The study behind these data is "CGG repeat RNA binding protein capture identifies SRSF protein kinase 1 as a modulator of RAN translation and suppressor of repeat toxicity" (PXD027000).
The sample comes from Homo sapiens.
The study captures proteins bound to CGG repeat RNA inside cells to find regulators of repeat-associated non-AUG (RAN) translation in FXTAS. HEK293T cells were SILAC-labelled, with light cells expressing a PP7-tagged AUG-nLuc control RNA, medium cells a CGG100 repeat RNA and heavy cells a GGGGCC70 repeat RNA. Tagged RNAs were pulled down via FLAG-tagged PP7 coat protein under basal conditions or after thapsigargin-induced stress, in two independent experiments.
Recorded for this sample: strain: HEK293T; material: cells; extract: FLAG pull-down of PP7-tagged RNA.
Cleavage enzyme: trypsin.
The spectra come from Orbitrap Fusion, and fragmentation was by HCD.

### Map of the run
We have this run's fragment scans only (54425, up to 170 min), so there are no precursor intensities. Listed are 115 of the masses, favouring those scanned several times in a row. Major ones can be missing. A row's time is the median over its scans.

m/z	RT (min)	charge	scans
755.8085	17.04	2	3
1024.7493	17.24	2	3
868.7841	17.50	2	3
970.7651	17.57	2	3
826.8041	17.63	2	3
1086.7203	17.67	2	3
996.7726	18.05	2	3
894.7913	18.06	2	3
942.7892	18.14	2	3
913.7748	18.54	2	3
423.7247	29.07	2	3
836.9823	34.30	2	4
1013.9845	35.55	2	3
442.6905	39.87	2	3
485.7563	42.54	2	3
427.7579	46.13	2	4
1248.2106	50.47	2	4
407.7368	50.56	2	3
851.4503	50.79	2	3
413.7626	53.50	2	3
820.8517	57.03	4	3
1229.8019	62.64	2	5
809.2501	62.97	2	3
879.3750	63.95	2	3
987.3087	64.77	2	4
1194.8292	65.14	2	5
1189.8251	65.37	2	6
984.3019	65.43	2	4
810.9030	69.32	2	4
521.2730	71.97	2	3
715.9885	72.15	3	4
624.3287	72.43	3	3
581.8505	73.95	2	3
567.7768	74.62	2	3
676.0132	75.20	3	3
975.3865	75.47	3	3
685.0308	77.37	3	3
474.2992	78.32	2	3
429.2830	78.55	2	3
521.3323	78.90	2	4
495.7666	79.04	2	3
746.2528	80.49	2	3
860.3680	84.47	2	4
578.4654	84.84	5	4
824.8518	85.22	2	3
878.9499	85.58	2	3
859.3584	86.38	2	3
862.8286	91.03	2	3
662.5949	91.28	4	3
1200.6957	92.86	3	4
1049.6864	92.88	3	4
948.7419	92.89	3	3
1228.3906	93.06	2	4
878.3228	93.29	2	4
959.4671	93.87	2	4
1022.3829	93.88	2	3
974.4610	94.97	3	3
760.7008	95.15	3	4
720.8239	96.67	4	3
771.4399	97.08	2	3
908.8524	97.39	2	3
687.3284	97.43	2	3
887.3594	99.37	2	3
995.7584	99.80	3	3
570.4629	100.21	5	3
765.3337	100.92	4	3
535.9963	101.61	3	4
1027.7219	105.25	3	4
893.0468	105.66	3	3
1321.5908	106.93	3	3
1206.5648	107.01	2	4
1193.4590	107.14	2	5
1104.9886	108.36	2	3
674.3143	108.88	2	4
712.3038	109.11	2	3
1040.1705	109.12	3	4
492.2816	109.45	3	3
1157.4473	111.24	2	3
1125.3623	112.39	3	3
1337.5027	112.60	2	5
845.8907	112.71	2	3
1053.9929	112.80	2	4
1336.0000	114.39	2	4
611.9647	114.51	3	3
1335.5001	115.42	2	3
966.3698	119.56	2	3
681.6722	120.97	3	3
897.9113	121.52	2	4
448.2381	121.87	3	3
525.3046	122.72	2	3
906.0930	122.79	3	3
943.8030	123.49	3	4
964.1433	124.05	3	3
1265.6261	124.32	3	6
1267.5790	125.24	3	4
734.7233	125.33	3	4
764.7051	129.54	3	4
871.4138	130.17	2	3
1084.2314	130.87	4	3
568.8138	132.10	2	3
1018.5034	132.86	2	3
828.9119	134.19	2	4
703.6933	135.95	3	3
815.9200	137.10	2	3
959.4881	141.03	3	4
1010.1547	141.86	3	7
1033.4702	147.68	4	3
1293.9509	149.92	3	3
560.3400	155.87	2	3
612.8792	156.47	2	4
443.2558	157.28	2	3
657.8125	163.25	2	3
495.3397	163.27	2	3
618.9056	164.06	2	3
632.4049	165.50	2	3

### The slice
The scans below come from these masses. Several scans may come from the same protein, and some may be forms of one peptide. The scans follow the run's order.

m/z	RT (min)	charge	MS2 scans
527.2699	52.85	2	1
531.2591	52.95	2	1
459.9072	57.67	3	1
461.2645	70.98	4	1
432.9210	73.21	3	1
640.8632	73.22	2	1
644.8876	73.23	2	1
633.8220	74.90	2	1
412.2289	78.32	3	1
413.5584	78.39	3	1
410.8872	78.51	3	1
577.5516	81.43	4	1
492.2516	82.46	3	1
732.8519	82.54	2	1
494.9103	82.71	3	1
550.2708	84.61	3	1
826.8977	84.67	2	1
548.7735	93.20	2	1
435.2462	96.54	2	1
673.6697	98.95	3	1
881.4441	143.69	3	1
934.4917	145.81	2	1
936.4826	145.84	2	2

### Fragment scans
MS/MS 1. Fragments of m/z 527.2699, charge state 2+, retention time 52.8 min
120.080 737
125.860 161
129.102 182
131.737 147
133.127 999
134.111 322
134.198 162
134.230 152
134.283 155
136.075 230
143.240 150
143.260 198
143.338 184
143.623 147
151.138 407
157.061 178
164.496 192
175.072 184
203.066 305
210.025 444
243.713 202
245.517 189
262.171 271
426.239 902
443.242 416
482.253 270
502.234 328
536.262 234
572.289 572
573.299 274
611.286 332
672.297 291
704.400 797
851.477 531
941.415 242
Fragment matches: 120.080 is immonium F | 133.127 is y1-H2O+ | 134.111 is y1-NH3+ | 136.075 is immonium Y | 151.138 is y1+ | 175.072 is a2+ | 203.066 is b2+ | 262.171 is y2-H2O+ | 426.239 is y6++ | 443.242 is y3+ | 482.253 is b4+ | 572.289 is y4+ | 611.286 is b5+ | 704.400 is y5+ | 851.477 is y6+
Candidate peptides:
#1 SDFK[+4.0251]EYEK[+4.0251] (confidence 99%)
From: Peptidyl-prolyl cis-trans isomerase-like 4 (PPIL4, Q8WUA2)

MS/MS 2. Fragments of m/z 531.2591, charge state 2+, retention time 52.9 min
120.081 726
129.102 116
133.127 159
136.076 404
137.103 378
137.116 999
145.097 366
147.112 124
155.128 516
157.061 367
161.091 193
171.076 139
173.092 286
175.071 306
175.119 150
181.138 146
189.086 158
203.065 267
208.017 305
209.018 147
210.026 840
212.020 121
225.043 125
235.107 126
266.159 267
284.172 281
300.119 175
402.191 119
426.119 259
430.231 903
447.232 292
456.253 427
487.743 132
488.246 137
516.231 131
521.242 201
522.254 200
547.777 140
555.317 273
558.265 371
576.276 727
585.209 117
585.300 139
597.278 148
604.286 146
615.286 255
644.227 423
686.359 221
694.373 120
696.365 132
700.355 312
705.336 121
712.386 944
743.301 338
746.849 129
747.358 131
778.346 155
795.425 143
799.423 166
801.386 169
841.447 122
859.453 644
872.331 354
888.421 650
Against scan 1, this peptide measures about 7.98 Da heavier. The peaks in common include scan 1's b2+. Moved by the same mass, divided by the ion's charge: scan 1's y5+ to 712.386, y6+ to 859.453, y6++ to 430.231.
Fragment matches: 120.081 is immonium F | 136.076 is immonium Y | 137.116 is y1-H2O+ | 155.128 is y1+ | 175.071 is a2+ | 203.065 is b2+ | 266.159 is y2-H2O+ | 284.172 is y2+ | 430.231 is y6++ | 447.232 is y3+ | 487.743 is y7++ | 488.246 is y7++ M+1 | 522.254 is precursor-H2O++ | 558.265 is y4-H2O+ | 576.276 is y4+ | 597.278 is b5-H2O+ | 615.286 is b5+ | 694.373 is y5-H2O+ | 712.386 is y5+ | 778.346 is b6+ | 841.447 is y6-H2O+ | 859.453 is y6+
Candidate peptides:
#1 SDFK[+8.0142]EYEK[+8.0142] (confidence 99%)
From: Peptidyl-prolyl cis-trans isomerase-like 4 (PPIL4, Q8WUA2)

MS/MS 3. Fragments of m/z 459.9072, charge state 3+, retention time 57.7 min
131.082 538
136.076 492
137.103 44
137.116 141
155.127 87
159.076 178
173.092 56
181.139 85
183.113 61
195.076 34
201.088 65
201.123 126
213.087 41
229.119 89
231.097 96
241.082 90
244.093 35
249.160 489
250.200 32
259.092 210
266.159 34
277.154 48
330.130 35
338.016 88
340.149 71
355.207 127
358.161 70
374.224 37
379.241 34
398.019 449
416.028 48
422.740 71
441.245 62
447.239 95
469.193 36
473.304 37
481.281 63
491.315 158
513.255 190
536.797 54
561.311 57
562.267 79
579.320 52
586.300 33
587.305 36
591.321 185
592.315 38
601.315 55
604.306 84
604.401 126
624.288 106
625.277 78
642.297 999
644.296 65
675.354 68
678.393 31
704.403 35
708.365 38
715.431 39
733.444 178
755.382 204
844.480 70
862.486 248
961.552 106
Fragment matches: 131.082 is a2+ | 137.116 is y1-H2O+ | 155.127 is y1+ | 159.076 is b2+ | 266.159 is y2-H2O+ | 330.130 is internal-AEE | 340.149 is internal-EEV-H2O | 355.207 is y3+ | 358.161 is internal-EEV | 379.241 is internal-EIK[+8.0142] | 422.740 is y7-H2O++ | 473.304 is y4-H2O+ | 481.281 is y8++ | 491.315 is y4+ | 536.797 is y9-H2O++ | 601.315 is y10-H2O++ | 604.401 is y5+ | 715.431 is y6-H2O+ | 733.444 is y6+ | 844.480 is y7-H2O+ | 862.486 is y7+ | 961.552 is y8+
Candidate peptides:
#1 SAEEVEEIK[+8.0142]AEK[+8.0142] (confidence 99%)
From: Peptidyl-prolyl cis-trans isomerase-like 4 (PPIL4, Q8WUA2)

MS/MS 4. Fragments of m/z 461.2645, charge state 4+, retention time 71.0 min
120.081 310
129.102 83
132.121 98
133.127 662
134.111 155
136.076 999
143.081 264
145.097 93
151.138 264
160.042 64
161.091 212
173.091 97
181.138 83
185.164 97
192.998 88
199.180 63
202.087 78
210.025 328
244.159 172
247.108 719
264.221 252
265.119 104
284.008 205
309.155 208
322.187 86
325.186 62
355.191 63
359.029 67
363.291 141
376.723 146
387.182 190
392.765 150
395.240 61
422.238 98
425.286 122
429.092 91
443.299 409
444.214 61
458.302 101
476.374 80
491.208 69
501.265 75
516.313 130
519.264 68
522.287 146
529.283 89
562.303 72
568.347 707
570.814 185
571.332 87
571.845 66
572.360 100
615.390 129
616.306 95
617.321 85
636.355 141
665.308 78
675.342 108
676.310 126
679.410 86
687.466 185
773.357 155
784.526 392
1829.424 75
Fragment matches: 133.127 is y1-H2O+ | 134.111 is y1-NH3+ | 136.076 is immonium Y | 151.138 is y1+ | 264.221 is y2+ | 265.119 is a2+ | 309.155 is internal-PPN | 325.186 is internal-PNL | 363.291 is y3+ | 392.765 is y7++ | 422.238 is internal-PPNL | 476.374 is y4+ | 571.845 is y10-NH3++ | 665.308 is b5-H2O+ | 687.466 is y6+ | 784.526 is y7+
Candidate peptides:
#1 EYEK[+4.0251]EQDK[+4.0251]PPNLVLK[+4.0251] (confidence 90%)
From: Peptidyl-prolyl cis-trans isomerase-like 4 (PPIL4, Q8WUA2)

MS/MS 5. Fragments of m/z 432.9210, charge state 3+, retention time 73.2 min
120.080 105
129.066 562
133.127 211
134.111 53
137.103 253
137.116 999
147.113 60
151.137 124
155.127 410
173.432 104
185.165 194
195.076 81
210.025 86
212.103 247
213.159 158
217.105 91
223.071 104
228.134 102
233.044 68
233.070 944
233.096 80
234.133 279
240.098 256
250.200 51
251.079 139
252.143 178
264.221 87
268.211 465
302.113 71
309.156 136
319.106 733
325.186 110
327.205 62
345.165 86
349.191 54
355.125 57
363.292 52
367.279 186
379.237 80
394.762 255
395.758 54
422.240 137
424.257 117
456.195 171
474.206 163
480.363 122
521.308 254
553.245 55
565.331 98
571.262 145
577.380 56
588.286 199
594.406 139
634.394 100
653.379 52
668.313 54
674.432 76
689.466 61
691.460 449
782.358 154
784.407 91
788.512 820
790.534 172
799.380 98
Fragment matches: 137.116 is y1-H2O+ | 155.127 is y1+ | 240.098 is b2-H2O+ | 250.200 is y2-H2O+ | 268.211 is y2+ | 309.156 is internal-PPN | 325.186 is internal-PNL | 327.205 is internal-NLV | 355.125 is b3-H2O+ | 367.279 is y3+ | 394.762 is y7++ | 422.240 is internal-PPNL | 424.257 is internal-PNLV | 480.363 is y4+ | 521.308 is internal-PPNLV | 577.380 is y5-NH3+ | 588.286 is b5-H2O+ | 594.406 is y5+ | 634.394 is internal-PPNLVL | 674.432 is y6-NH3+ | 691.460 is y6+ | 788.512 is y7+ | 799.380 is b7-H2O+
Candidate peptides:
#1 EQDK[+8.0142]PPNLVLK[+8.0142] (confidence 99%)
From: Peptidyl-prolyl cis-trans isomerase-like 4 (PPIL4, Q8WUA2)

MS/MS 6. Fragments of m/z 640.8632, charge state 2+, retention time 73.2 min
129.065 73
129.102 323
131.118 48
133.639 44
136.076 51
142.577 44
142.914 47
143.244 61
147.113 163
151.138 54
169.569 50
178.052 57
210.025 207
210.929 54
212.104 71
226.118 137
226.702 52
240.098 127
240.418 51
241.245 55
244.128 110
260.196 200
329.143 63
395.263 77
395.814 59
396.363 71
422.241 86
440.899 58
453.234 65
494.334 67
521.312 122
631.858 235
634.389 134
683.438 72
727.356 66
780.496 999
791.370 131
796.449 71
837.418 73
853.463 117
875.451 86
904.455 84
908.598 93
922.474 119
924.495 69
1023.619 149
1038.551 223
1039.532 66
Fragment matches: 129.102 is y1-H2O+ | 147.113 is y1+ | 212.104 is internal-PN | 240.098 is b2-H2O+ | 244.128 is internal-DK | 260.196 is y2+ | 422.241 is internal-PPNL | 631.858 is precursor-H2O++ | 634.389 is internal-PPNLVL | 683.438 is y6+ | 780.496 is y7+ | 791.370 is b7-H2O+ | 904.455 is b8-H2O+ | 908.598 is y8+ | 922.474 is b8+ | 1023.619 is y9+
Candidate peptides:
#1 EQDKPPNLVLK (confidence 99%)
From: Peptidyl-prolyl cis-trans isomerase-like 4 (PPIL4, Q8WUA2)

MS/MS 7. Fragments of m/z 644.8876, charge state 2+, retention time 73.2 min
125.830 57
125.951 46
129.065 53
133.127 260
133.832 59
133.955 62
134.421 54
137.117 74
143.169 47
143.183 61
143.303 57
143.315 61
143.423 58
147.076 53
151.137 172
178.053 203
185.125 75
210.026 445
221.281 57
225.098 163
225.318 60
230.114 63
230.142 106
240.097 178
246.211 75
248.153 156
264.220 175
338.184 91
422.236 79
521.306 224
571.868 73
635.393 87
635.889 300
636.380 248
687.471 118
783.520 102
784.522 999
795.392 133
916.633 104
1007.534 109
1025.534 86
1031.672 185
Compared with scan 4, the neutral mass is about 553.27 Da lighter. Recurring here: that scan's y1+, y2+, y6+ and y7+.
Fragment matches: 133.127 is y1-H2O+ | 151.137 is y1+ | 230.114 is a2+ | 240.097 is b2-H2O+ | 246.211 is y2-H2O+ | 248.153 is internal-DK[+4.0251] | 264.220 is y2+ | 422.236 is internal-PPNL | 521.306 is internal-PPNLV | 635.889 is precursor-H2O++ | 636.380 is precursor-NH3++ | 687.471 is y6+ | 784.522 is y7+ | 795.392 is b7-H2O+ | 916.633 is y8+ | 1007.534 is b9-H2O+ | 1031.672 is y9+
Candidate peptides:
#1 EQDK[+4.0251]PPNLVLK[+4.0251] (confidence 99%)
From: Peptidyl-prolyl cis-trans isomerase-like 4 (PPIL4, Q8WUA2)

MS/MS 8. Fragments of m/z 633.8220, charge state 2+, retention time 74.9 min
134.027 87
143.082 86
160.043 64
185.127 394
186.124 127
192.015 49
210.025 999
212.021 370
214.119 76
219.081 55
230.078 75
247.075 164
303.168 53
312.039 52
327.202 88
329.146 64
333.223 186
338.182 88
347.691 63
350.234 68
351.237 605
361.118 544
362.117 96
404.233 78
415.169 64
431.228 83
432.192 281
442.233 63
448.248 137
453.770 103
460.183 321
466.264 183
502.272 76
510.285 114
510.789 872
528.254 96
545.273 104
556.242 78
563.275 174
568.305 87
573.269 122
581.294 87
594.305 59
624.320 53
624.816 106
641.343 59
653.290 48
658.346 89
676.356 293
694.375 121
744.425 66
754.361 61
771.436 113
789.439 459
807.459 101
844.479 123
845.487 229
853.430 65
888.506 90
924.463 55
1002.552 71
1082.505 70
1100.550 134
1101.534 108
Fragment matches: 185.127 is y1+ | 186.124 is internal-NV-CO | 214.119 is internal-NV | 219.081 is a2+ | 230.078 is internal-DN | 247.075 is b2+ | 327.202 is internal-NVL | 329.146 is internal-DNV | 347.691 is y5++ | 351.237 is y2+ | 361.118 is b3+ | 404.233 is y6++ | 432.192 is a4+ | 442.233 is internal-DNVL | 448.248 is y3-H2O+ | 453.770 is y7++ | 460.183 is b4+ | 466.264 is y3+ | 502.272 is y8-NH3++ | 510.789 is y8++ | 545.273 is a5+ | 556.242 is b5-NH3+ | 563.275 is y4-H2O+ | 568.305 is y9++ | 573.269 is b5+ | 581.294 is y4+ | 624.816 is precursor-H2O++ | 694.375 is y5+ | 807.459 is y6+ | 1002.552 is y8-H2O+
Candidate peptides:
#1 MDNVLIDDR[+10.0083]R[+10.0083] (confidence 99%)
From: Peptidyl-prolyl cis-trans isomerase-like 4 (PPIL4, Q8WUA2)

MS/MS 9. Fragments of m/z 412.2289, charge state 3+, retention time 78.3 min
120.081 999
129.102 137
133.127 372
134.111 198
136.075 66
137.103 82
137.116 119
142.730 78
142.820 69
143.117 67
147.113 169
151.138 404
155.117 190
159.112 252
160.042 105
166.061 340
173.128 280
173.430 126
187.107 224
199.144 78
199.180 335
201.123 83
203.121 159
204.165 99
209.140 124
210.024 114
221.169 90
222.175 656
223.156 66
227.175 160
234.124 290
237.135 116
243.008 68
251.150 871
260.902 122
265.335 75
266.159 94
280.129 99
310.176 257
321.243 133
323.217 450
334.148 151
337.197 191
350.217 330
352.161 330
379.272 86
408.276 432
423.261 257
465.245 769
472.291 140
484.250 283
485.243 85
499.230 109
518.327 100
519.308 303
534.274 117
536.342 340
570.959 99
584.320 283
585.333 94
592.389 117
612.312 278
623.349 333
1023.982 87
Fragment matches: 120.081 is immonium F | 133.127 is y1-H2O+ | 134.111 is y1-NH3+ | 151.138 is y1+ | 159.112 is internal-SV-CO | 187.107 is internal-SV | 204.165 is y2-H2O+ | 209.140 is internal-HV-CO | 222.175 is y2+ | 223.156 is a2+ | 237.135 is internal-HV | 251.150 is b2+ | 321.243 is y3+ | 350.217 is b3+ | 352.161 is internal-HVD | 408.276 is y4+ | 465.245 is b4+ | 484.250 is y9-NH3++ | 499.230 is internal-HVDF | 518.327 is y5-H2O+ | 519.308 is y5-NH3+ | 584.320 is a5+ | 612.312 is b5+
Candidate peptides:
#1 IHVDFSQSVAK[+4.0251] (confidence 99%)
From: Peptidyl-prolyl cis-trans isomerase-like 4 (PPIL4, Q8WUA2)

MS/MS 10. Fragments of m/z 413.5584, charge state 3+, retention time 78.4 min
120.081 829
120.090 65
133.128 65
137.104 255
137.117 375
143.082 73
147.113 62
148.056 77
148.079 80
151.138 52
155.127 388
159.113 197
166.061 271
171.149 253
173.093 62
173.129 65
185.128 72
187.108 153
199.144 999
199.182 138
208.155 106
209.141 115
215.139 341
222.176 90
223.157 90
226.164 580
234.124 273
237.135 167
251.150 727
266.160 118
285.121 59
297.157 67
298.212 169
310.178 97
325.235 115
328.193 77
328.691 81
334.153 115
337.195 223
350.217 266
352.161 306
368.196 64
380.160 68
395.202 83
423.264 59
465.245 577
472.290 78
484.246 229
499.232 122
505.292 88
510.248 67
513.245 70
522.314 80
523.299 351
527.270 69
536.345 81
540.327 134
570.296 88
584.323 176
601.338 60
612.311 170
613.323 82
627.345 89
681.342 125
Against scan 9, the neutral mass is about 3.99 Da heavier. Recurring here: that scan's b2+, b3+, b4+ and b5+. Shifted by that mass: scan 9's y1+ to 155.127, y2+ to 226.164, y3+ to 325.235.
Fragment matches: 120.081 is immonium F | 137.117 is y1-H2O+ | 155.127 is y1+ | 208.155 is y2-H2O+ | 209.141 is y2-NH3+ | 223.157 is a2+ | 226.164 is y2+ | 251.150 is b2+ | 297.157 is y8+++ | 325.235 is y3+ | 350.217 is b3+ | 352.161 is internal-HVD | 465.245 is b4+ | 499.232 is internal-HVDF | 522.314 is y5-H2O+ | 523.299 is y5-NH3+ | 540.327 is y5+ | 612.311 is b5+ | 627.345 is y6+ | 681.342 is b6-H2O+
Candidate peptides:
#1 IHVDFSQSVAK[+8.0142] (confidence 99%)
From: Peptidyl-prolyl cis-trans isomerase-like 4 (PPIL4, Q8WUA2)

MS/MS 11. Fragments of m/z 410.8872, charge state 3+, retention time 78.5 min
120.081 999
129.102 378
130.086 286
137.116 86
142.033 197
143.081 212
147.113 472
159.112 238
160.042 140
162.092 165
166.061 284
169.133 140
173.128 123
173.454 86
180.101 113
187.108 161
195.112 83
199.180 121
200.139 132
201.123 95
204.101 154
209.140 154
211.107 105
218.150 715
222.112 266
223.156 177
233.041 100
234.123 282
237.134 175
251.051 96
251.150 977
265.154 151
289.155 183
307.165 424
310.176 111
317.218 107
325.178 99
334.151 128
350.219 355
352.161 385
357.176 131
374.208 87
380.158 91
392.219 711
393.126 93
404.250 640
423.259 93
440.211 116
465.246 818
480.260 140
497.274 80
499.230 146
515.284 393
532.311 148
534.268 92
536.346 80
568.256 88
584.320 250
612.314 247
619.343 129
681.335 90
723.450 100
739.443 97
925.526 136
Relative to scan 9, the neutral mass is about 4.03 Da lighter. Shared peaks include that scan's b2+, b3+, b4+ and b5+. Moved by the same mass: scan 9's y1+ to 147.113, y2+ to 218.150, y3+ to 317.218, y4+ to 404.250.
Fragment matches: 120.081 is immonium F | 129.102 is y1-H2O+ | 130.086 is y1-NH3+ | 147.113 is y1+ | 159.112 is y3++ | 187.108 is internal-SV | 200.139 is y2-H2O+ | 201.123 is y2-NH3+ | 209.140 is internal-HV-CO | 218.150 is y2+ | 223.156 is a2+ | 237.134 is internal-HV | 251.150 is b2+ | 310.176 is y6++ | 317.218 is y3+ | 350.219 is b3+ | 352.161 is internal-HVD | 404.250 is y4+ | 465.246 is b4+ | 499.230 is internal-HVDF | 515.284 is y5-NH3+ | 532.311 is y5+ | 584.320 is a5+ | 612.314 is b5+ | 619.343 is y6+ | 681.335 is b6-H2O+
Candidate peptides:
#1 IHVDFSQSVAK (confidence 99%)
From: Peptidyl-prolyl cis-trans isomerase-like 4 (PPIL4, Q8WUA2)

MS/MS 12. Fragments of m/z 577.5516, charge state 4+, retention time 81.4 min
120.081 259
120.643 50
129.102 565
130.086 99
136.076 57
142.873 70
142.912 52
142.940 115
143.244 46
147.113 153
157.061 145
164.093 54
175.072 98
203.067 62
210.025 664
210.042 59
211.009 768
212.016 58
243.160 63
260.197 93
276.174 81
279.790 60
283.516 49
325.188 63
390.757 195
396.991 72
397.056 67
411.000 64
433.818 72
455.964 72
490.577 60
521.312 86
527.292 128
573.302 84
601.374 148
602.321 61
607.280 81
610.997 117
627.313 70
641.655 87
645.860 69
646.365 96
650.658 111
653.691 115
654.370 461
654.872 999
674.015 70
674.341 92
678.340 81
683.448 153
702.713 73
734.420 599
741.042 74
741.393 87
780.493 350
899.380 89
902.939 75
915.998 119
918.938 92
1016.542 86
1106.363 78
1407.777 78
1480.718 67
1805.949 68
Against scan 6, this peptide measures about 1026.47 Da heavier. Recurring here: scan 6's y1+, y2+, y6+ and y7+.
Fragment matches: 120.081 is immonium F | 129.102 is y1-H2O+ | 130.086 is y1-NH3+ | 136.076 is immonium Y | 147.113 is y1+ | 175.072 is a2+ | 203.067 is b2+ | 260.197 is y2+ | 390.757 is y7++ | 573.302 is precursor-NH3++++ | 607.280 is b5+ | 683.448 is y6+ | 780.493 is y7+ | 899.380 is b7+
Candidate peptides:
#1 SDFKEYEKEQDKPPNLVLK (confidence 90%)
From: Peptidyl-prolyl cis-trans isomerase-like 4 (PPIL4, Q8WUA2)

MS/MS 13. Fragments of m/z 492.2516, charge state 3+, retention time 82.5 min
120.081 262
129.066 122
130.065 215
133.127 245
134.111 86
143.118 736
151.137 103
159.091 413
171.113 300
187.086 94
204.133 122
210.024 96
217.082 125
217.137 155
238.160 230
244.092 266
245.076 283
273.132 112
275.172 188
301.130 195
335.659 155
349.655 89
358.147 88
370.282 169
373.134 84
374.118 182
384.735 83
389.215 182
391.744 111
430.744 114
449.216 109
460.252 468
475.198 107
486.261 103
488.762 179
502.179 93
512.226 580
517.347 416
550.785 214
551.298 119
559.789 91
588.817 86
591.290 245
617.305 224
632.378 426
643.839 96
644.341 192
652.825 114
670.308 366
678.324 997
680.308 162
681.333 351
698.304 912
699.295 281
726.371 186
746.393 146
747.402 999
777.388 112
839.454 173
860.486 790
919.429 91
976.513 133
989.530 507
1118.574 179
Fragment matches: 120.081 is immonium F | 143.118 is a2+ | 171.113 is b2+ | 238.160 is y2+ | 244.092 is internal-GAD | 370.282 is y3+ | 373.134 is internal-GADE | 374.118 is internal-DEE | 430.744 is y7++ | 486.261 is y8-H2O++ | 517.347 is y4+ | 550.785 is y9-H2O++ | 559.789 is y9++ | 617.305 is y10++ | 632.378 is y5+ | 652.825 is y11++ | 681.333 is y12++ | 747.402 is y6+ | 860.486 is y7+ | 989.530 is y8+ | 1118.574 is y9+
Candidate peptides:
#1 IGADEEIDDFK[+4.0251]GR[+6.0201] (confidence 99%)
From: Peptidyl-prolyl cis-trans isomerase-like 4 (PPIL4, Q8WUA2)

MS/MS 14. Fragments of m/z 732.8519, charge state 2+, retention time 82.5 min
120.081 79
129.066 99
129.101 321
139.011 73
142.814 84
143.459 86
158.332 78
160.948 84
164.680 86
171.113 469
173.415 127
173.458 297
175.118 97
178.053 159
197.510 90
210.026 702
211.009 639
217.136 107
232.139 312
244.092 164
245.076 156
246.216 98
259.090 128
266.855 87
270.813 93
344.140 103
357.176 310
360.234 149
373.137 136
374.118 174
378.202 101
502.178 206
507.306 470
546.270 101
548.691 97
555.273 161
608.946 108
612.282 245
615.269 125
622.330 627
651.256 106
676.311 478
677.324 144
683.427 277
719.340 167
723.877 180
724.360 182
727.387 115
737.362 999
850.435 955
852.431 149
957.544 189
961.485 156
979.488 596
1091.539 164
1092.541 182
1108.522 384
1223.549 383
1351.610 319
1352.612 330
Against scan 13, this peptide measures about 10.04 Da lighter. Shared peaks include that scan's b2+. Shifted by that mass: that scan's y3+ to 360.234, y4+ to 507.306, y5+ to 622.330, y6+ to 737.362, y7+ to 850.435.
Fragment matches: 120.081 is immonium F | 129.066 is internal-GA | 171.113 is b2+ | 175.118 is y1+ | 232.139 is y2+ | 244.092 is internal-GAD | 245.076 is internal-DE | 259.090 is internal-EE | 357.176 is b4+ | 360.234 is y3+ | 373.137 is internal-GADE | 374.118 is internal-DEE | 507.306 is y4+ | 612.282 is y10++ | 615.269 is b6+ | 622.330 is y5+ | 676.311 is y12++ | 719.340 is y6-H2O+ | 737.362 is y6+ | 850.435 is y7+ | 961.485 is y8-H2O+ | 979.488 is y8+ | 1108.522 is y9+ | 1223.549 is y10+ | 1351.610 is y12+ | 1352.612 is y12+ M+1
Candidate peptides:
#1 IGADEEIDDFKGR (confidence 99%)
From: Peptidyl-prolyl cis-trans isomerase-like 4 (PPIL4, Q8WUA2)

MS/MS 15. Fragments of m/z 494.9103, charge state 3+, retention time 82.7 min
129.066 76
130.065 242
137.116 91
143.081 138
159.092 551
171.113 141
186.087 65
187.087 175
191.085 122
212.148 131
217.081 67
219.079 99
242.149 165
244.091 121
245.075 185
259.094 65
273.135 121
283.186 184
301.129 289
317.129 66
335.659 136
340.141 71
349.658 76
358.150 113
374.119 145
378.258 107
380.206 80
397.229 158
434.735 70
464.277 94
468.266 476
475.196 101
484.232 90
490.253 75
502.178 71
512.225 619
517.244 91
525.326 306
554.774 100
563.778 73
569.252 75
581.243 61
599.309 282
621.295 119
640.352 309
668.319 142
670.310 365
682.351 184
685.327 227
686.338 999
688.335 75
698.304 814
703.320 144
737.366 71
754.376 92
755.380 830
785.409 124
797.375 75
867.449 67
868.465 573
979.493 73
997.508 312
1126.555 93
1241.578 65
Compared with scan 14, this peptide measures about 18.02 Da heavier. The peaks in common include scan 14's b2+. Shifted by that mass: scan 14's y3+ to 378.258, y4+ to 525.326, y5+ to 640.352, y6+ to 755.380, y7+ to 868.465.
Fragment matches: 171.113 is b2+ | 242.149 is b3+ | 244.091 is internal-GAD | 374.119 is internal-DEE | 378.258 is y3+ | 434.735 is y7++ | 490.253 is y8-H2O++ | 525.326 is y4+ | 554.774 is y9-H2O++ | 563.778 is y9++ | 621.295 is b11++ | 640.352 is y5+ | 685.327 is y12++ | 737.366 is y6-H2O+ | 755.380 is y6+ | 868.465 is y7+ | 979.493 is y8-H2O+ | 997.508 is y8+ | 1126.555 is y9+ | 1241.578 is b11+
Candidate peptides:
#1 IGADEEIDDFK[+8.0142]GR[+10.0083] (confidence 99%)
From: Peptidyl-prolyl cis-trans isomerase-like 4 (PPIL4, Q8WUA2)

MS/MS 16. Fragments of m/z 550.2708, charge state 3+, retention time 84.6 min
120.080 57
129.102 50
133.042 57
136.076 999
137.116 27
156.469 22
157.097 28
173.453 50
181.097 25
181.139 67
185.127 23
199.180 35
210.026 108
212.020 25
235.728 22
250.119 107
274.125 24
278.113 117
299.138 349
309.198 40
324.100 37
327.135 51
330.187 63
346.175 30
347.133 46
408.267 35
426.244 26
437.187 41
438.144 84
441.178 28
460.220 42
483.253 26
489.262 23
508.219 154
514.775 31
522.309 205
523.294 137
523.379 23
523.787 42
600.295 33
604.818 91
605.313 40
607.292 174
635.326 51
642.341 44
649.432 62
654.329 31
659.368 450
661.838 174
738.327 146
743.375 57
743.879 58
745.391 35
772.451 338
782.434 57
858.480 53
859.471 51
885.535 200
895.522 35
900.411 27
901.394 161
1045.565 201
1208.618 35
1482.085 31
Fragment matches: 133.042 is immonium C(cam) | 136.076 is immonium Y | 181.139 is y1+ | 250.119 is internal-YN-CO | 278.113 is internal-YN | 299.138 is a2+ | 309.198 is y2+ | 324.100 is internal-YC[+57.0215] | 327.135 is b2+ | 330.187 is y5++ | 408.267 is y3+ | 437.187 is internal-YC[+57.0215]L | 438.144 is internal-NYC[+57.0215] | 441.178 is b3+ | 514.775 is y8-NH3++ | 522.309 is y4+ | 523.294 is y8++ | 604.818 is y9++ | 642.341 is y5-NH3+ | 659.368 is y5+ | 661.838 is y10++ | 743.375 is y11++ | 743.879 is y11++ M+1 | 772.451 is y6+ | 885.535 is y7+ | 1045.565 is y8+ | 1208.618 is y9+
Candidate peptides:
#1 YYNYC[+57.0215]LIHNVQR[+6.0201] (confidence 99%)
From: Peptidyl-prolyl cis-trans isomerase-like 4 (PPIL4, Q8WUA2)

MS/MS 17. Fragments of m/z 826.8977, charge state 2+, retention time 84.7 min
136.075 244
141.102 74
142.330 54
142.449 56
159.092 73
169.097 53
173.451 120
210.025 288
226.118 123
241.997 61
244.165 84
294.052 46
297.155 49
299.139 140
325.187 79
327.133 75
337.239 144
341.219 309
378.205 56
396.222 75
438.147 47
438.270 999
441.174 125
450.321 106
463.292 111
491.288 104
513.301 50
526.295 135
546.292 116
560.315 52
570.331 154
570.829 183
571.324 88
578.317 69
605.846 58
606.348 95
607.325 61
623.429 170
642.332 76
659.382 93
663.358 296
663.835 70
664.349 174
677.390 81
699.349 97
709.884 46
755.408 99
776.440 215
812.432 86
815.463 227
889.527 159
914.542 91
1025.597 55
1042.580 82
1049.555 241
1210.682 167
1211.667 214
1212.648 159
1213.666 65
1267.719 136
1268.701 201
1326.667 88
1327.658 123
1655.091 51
Against scan 16, this peptide measures about 3.99 Da heavier. Recurring here: scan 16's b2+ and b3+. Shifted by that mass: scan 16's y4+ to 526.295, y5+ to 663.358, y6+ to 776.440, y7+ to 889.527, y8+ to 1049.555.
Fragment matches: 136.075 is immonium Y | 299.139 is a2+ | 327.133 is b2+ | 438.147 is internal-NYC[+57.0215] | 441.174 is b3+ | 526.295 is y4+ | 663.358 is y5+ | 663.835 is y10++ | 776.440 is y6+ | 889.527 is y7+ | 1049.555 is y8+ | 1326.667 is y10+
Candidate peptides:
#1 YYNYC[+57.0215]LIHNVQR[+10.0083] (confidence 99%)
From: Peptidyl-prolyl cis-trans isomerase-like 4 (PPIL4, Q8WUA2)

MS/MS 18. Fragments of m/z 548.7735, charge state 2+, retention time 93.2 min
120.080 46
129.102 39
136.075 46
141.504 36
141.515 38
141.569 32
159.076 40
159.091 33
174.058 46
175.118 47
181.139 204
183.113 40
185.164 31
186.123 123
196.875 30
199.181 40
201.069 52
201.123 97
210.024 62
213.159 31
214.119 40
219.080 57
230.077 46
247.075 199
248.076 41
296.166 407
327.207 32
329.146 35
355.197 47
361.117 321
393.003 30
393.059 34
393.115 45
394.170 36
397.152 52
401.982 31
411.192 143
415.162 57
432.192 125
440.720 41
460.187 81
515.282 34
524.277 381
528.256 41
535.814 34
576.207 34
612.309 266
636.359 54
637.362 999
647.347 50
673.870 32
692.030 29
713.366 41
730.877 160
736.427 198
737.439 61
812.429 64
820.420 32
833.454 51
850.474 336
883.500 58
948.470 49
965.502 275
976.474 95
Against scan 8, the neutral mass is about 170.10 Da lighter. Shared peaks include scan 8's b2+, b3+ and b4+. Moved by the same mass: that scan's y2+ to 181.139 (y1+ here), y3+ to 296.166 (y2+ here), y4+ to 411.192 (y3+ here), y5+ to 524.277 (y4+ here), y6+ to 637.362 (y5+ here).
Fragment matches: 181.139 is y1+ | 185.164 is internal-VL-CO | 186.123 is internal-NV-CO | 213.159 is internal-VL | 214.119 is internal-NV | 219.080 is a2+ | 230.077 is internal-DN | 247.075 is b2+ | 296.166 is y2+ | 329.146 is internal-DNV | 361.117 is b3+ | 394.170 is y3-NH3+ | 411.192 is y3+ | 432.192 is a4+ | 460.187 is b4+ | 524.277 is y4+ | 637.362 is y5+ | 736.427 is y6+ | 833.454 is y7-NH3+ | 850.474 is y7+ | 948.470 is y8-NH3+ | 965.502 is y8+
Candidate peptides:
#1 MDNVLIDDR[+6.0201] (confidence 99%)
From: Peptidyl-prolyl cis-trans isomerase-like 4 (PPIL4, Q8WUA2)

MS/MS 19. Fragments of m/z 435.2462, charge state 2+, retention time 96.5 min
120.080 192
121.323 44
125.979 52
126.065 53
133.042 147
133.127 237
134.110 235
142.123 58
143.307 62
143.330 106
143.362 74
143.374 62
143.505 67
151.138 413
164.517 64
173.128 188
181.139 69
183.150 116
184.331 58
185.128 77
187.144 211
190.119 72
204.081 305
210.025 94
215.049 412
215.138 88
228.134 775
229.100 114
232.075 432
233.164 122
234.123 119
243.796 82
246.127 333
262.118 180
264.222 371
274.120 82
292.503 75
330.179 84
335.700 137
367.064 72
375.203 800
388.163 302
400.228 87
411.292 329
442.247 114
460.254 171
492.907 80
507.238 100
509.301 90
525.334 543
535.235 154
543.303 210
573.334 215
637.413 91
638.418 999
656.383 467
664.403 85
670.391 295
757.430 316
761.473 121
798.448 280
Fragment matches: 120.080 is immonium F | 133.042 is immonium C(cam) | 133.127 is y1-H2O+ | 134.110 is y1-NH3+ | 151.138 is y1+ | 204.081 is a2+ | 232.075 is b2+ | 264.222 is y2+ | 375.203 is internal-LNF | 388.163 is internal-C[+57.0215]LN | 411.292 is y3+ | 525.334 is y4+ | 535.235 is internal-C[+57.0215]LNF | 638.418 is y5+ | 798.448 is y6+
Candidate peptides:
#1 AC[+57.0215]LNFLK[+4.0251] (confidence 99%)
From: Peptidyl-prolyl cis-trans isomerase-like 4 (PPIL4, Q8WUA2)

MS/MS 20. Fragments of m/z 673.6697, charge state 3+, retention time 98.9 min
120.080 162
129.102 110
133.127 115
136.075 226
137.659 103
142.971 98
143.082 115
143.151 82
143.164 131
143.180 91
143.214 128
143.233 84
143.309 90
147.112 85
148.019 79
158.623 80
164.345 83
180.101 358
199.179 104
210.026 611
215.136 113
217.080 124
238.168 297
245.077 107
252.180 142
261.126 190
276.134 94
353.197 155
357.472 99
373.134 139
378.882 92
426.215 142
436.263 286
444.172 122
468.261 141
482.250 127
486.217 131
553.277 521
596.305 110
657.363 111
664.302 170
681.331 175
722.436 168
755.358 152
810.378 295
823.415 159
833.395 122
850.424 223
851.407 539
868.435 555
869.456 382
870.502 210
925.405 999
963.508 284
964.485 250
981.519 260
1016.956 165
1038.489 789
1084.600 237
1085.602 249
Fragment matches: 133.127 is y1-H2O+ | 136.075 is immonium Y | 217.080 is internal-DT | 238.168 is y2+ | 245.077 is internal-DE | 353.197 is y3+ | 373.134 is internal-DEQ | 444.172 is internal-DEQA | 486.217 is internal-LDEQ | 553.277 is y5+ | 664.302 is y6-NH3+ | 681.331 is y6+ | 755.358 is b6+ | 810.378 is y7+ | 850.424 is b7-H2O+ | 851.407 is b7-NH3+ | 868.435 is b7+ | 925.405 is y8+ | 963.508 is b8-H2O+ | 964.485 is b8-NH3+ | 981.519 is b8+ | 1038.489 is y9+
Candidate peptides:
#1 QDTK[+4.0251]YDLILDEQAEDSK[+4.0251] (confidence 99%)
From: Peptidyl-prolyl cis-trans isomerase-like 4 (PPIL4, Q8WUA2)

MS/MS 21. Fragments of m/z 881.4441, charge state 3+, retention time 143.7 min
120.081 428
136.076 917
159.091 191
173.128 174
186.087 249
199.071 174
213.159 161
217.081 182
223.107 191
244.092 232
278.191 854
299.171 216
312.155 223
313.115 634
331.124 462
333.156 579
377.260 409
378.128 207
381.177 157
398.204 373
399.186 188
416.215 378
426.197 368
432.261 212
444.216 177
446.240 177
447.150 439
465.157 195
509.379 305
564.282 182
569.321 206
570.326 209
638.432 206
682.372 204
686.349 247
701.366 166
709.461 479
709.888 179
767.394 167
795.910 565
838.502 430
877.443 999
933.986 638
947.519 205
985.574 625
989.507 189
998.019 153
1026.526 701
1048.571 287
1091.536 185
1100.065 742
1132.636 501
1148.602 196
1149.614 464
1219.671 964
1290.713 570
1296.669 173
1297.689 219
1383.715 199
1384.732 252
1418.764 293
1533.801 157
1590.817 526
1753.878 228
Fragment matches: 120.081 is immonium F | 136.076 is immonium Y | 186.087 is internal-GQ | 199.071 is internal-ES-H2O | 217.081 is internal-ES | 244.092 is b3+ | 278.191 is y2+ | 299.171 is internal-GQL | 313.115 is b4-H2O+ | 331.124 is b4+ | 333.156 is internal-FGQ | 377.260 is y3+ | 426.197 is b5-H2O+ | 446.240 is internal-IFGQ | 509.379 is y4+ | 701.366 is y12-NH3++ | 709.461 is y6+ | 709.888 is y12++ | 767.394 is y13++ | 795.910 is y14++ | 838.502 is y7+ | 877.443 is y15++ | 933.986 is y16++ | 985.574 is y8+ | 989.507 is y17-NH3++ | 998.019 is y17++ | 1026.526 is y18++ | 1100.065 is y19++ | 1132.636 is y9+ | 1219.671 is y10+ | 1290.713 is y11+ | 1418.764 is y12+ | 1533.801 is y13+ | 1590.817 is y14+ | 1753.878 is y15+
Candidate peptides:
#1 GGESIFGQLYGDQASFFEAEK[+4.0251]VPR[+6.0201] (confidence 99%)
From: Peptidyl-prolyl cis-trans isomerase-like 4 (PPIL4, Q8WUA2)

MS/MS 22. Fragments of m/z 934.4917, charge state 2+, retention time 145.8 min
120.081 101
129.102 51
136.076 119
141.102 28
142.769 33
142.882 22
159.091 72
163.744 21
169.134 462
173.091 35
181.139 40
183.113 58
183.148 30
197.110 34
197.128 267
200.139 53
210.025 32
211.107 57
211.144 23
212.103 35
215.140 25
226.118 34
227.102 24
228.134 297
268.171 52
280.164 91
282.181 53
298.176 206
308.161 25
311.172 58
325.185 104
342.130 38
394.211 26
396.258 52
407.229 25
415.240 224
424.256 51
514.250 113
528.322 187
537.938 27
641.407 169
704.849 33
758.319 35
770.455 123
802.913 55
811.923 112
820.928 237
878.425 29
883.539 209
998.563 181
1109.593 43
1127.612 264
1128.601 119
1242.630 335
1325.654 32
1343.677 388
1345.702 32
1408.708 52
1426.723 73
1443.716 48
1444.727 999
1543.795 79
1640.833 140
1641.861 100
Fragment matches: 120.081 is immonium F | 169.134 is internal-PV-CO | 181.139 is y1+ | 197.128 is internal-PV | 200.139 is a2+ | 211.107 is b2-NH3+ | 212.103 is internal-NP | 228.134 is b2+ | 268.171 is y2+ | 280.164 is internal-PVT-H2O | 298.176 is internal-PVT | 308.161 is b3-NH3+ | 311.172 is internal-NPV | 325.185 is b3+ | 396.258 is a4+ | 407.229 is b4-NH3+ | 415.240 is y3+ | 424.256 is b4+ | 514.250 is internal-PVTTD | 528.322 is y4+ | 641.407 is y5+ | 770.455 is y6+ | 811.923 is y14-H2O++ | 820.928 is y14++ | 883.539 is y7+ | 998.563 is y8+ | 1109.593 is y9-H2O+ | 1127.612 is y9+ | 1242.630 is y10+ | 1343.677 is y11+ | 1426.723 is y12-H2O+ | 1444.727 is y12+ | 1543.795 is y13+ | 1640.833 is y14+
Candidate peptides:
#1 LNPVTTDEDLEIIFSR[+6.0201] (confidence 99%)
From: Peptidyl-prolyl cis-trans isomerase-like 4 (PPIL4, Q8WUA2)

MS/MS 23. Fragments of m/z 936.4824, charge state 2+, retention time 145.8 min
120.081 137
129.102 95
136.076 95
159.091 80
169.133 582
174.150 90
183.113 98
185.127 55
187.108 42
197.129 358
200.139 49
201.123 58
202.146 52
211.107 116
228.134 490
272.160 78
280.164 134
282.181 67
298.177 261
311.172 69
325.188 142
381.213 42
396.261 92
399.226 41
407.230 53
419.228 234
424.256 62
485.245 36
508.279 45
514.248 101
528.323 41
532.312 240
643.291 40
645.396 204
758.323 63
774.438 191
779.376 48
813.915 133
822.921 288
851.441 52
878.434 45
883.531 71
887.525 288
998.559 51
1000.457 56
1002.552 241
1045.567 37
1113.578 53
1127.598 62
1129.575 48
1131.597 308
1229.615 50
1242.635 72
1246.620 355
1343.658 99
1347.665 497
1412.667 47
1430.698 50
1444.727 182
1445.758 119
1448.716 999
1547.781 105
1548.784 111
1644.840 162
Against scan 22, this peptide measures about 3.98 Da heavier. Shared peaks include scan 22's b2+, b3+ and b4+. Moved by the same mass: that scan's y2+ to 272.160, y3+ to 419.228, y4+ to 532.312, y5+ to 645.396, y6+ to 774.438.
Fragment matches: 120.081 is immonium F | 169.133 is internal-PV-CO | 183.113 is internal-VT-H2O | 185.127 is y1+ | 197.129 is internal-PV | 200.139 is a2+ | 201.123 is internal-VT | 211.107 is b2-NH3+ | 228.134 is b2+ | 272.160 is y2+ | 280.164 is internal-PVT-H2O | 298.177 is internal-PVT | 311.172 is internal-NPV | 325.188 is b3+ | 396.261 is a4+ | 399.226 is internal-PVTT | 407.230 is b4-NH3+ | 419.228 is y3+ | 424.256 is b4+ | 508.279 is b5-NH3+ | 514.248 is internal-PVTTD | 532.312 is y4+ | 643.291 is internal-PVTTDE | 645.396 is y5+ | 774.438 is y6+ | 813.915 is y14-H2O++ | 822.921 is y14++ | 887.525 is y7+ | 1002.552 is y8+ | 1113.578 is y9-H2O+ | 1131.597 is y9+ | 1246.620 is y10+ | 1347.665 is y11+ | 1430.698 is y12-H2O+ | 1448.716 is y12+ | 1547.781 is y13+ | 1548.784 is y13+ M+1 | 1644.840 is y14+
Candidate peptides:
#1 LNPVTTDEDLEIIFSR[+10.0083] (confidence 99%)
From: Peptidyl-prolyl cis-trans isomerase-like 4 (PPIL4, Q8WUA2)

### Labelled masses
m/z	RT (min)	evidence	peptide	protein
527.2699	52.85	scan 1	SDFK[+4.0251]EYEK[+4.0251]	PPIL4
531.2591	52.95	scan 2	SDFK[+8.0142]EYEK[+8.0142]	PPIL4
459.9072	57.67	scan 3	SAEEVEEIK[+8.0142]AEK[+8.0142]	PPIL4
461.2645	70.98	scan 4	EYEK[+4.0251]EQDK[+4.0251]PPNLVLK[+4.0251]	PPIL4
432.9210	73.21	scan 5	EQDK[+8.0142]PPNLVLK[+8.0142]	PPIL4
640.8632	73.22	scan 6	EQDKPPNLVLK	PPIL4
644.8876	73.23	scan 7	EQDK[+4.0251]PPNLVLK[+4.0251]	PPIL4
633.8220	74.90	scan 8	MDNVLIDDR[+10.0083]R[+10.0083]	PPIL4
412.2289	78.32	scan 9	IHVDFSQSVAK[+4.0251]	PPIL4
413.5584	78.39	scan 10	IHVDFSQSVAK[+8.0142]	PPIL4
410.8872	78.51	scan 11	IHVDFSQSVAK	PPIL4
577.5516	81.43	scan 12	SDFKEYEKEQDKPPNLVLK	PPIL4
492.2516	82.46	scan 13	IGADEEIDDFK[+4.0251]GR[+6.0201]	PPIL4
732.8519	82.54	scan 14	IGADEEIDDFKGR	PPIL4
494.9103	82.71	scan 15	IGADEEIDDFK[+8.0142]GR[+10.0083]	PPIL4
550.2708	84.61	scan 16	YYNYC[+57.0215]LIHNVQR[+6.0201]	PPIL4
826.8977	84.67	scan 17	YYNYC[+57.0215]LIHNVQR[+10.0083]	PPIL4
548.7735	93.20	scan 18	MDNVLIDDR[+6.0201]	PPIL4
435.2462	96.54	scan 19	AC[+57.0215]LNFLK[+4.0251]	PPIL4
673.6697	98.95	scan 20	QDTK[+4.0251]YDLILDEQAEDSK[+4.0251]	PPIL4
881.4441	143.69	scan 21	GGESIFGQLYGDQASFFEAEK[+4.0251]VPR[+6.0201]	PPIL4
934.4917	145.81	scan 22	LNPVTTDEDLEIIFSR[+6.0201]	PPIL4
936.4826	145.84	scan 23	LNPVTTDEDLEIIFSR[+10.0083]	PPIL4

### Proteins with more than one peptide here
- Scans 1, 2, 3, 4, 5, 6, 7, 8, 9, 10, 11, 12, 13, 14, 15, 16, 17, 18, 19, 20, 21, 22 and 23: 14 peptides of Peptidyl-prolyl cis-trans isomerase-like 4 (PPIL4, Q8WUA2). These scans cover residues 24-30, 36-47, 62-85, 191-215, 247-262, 301-321, 334-352 and 359-375 of its 492 residues.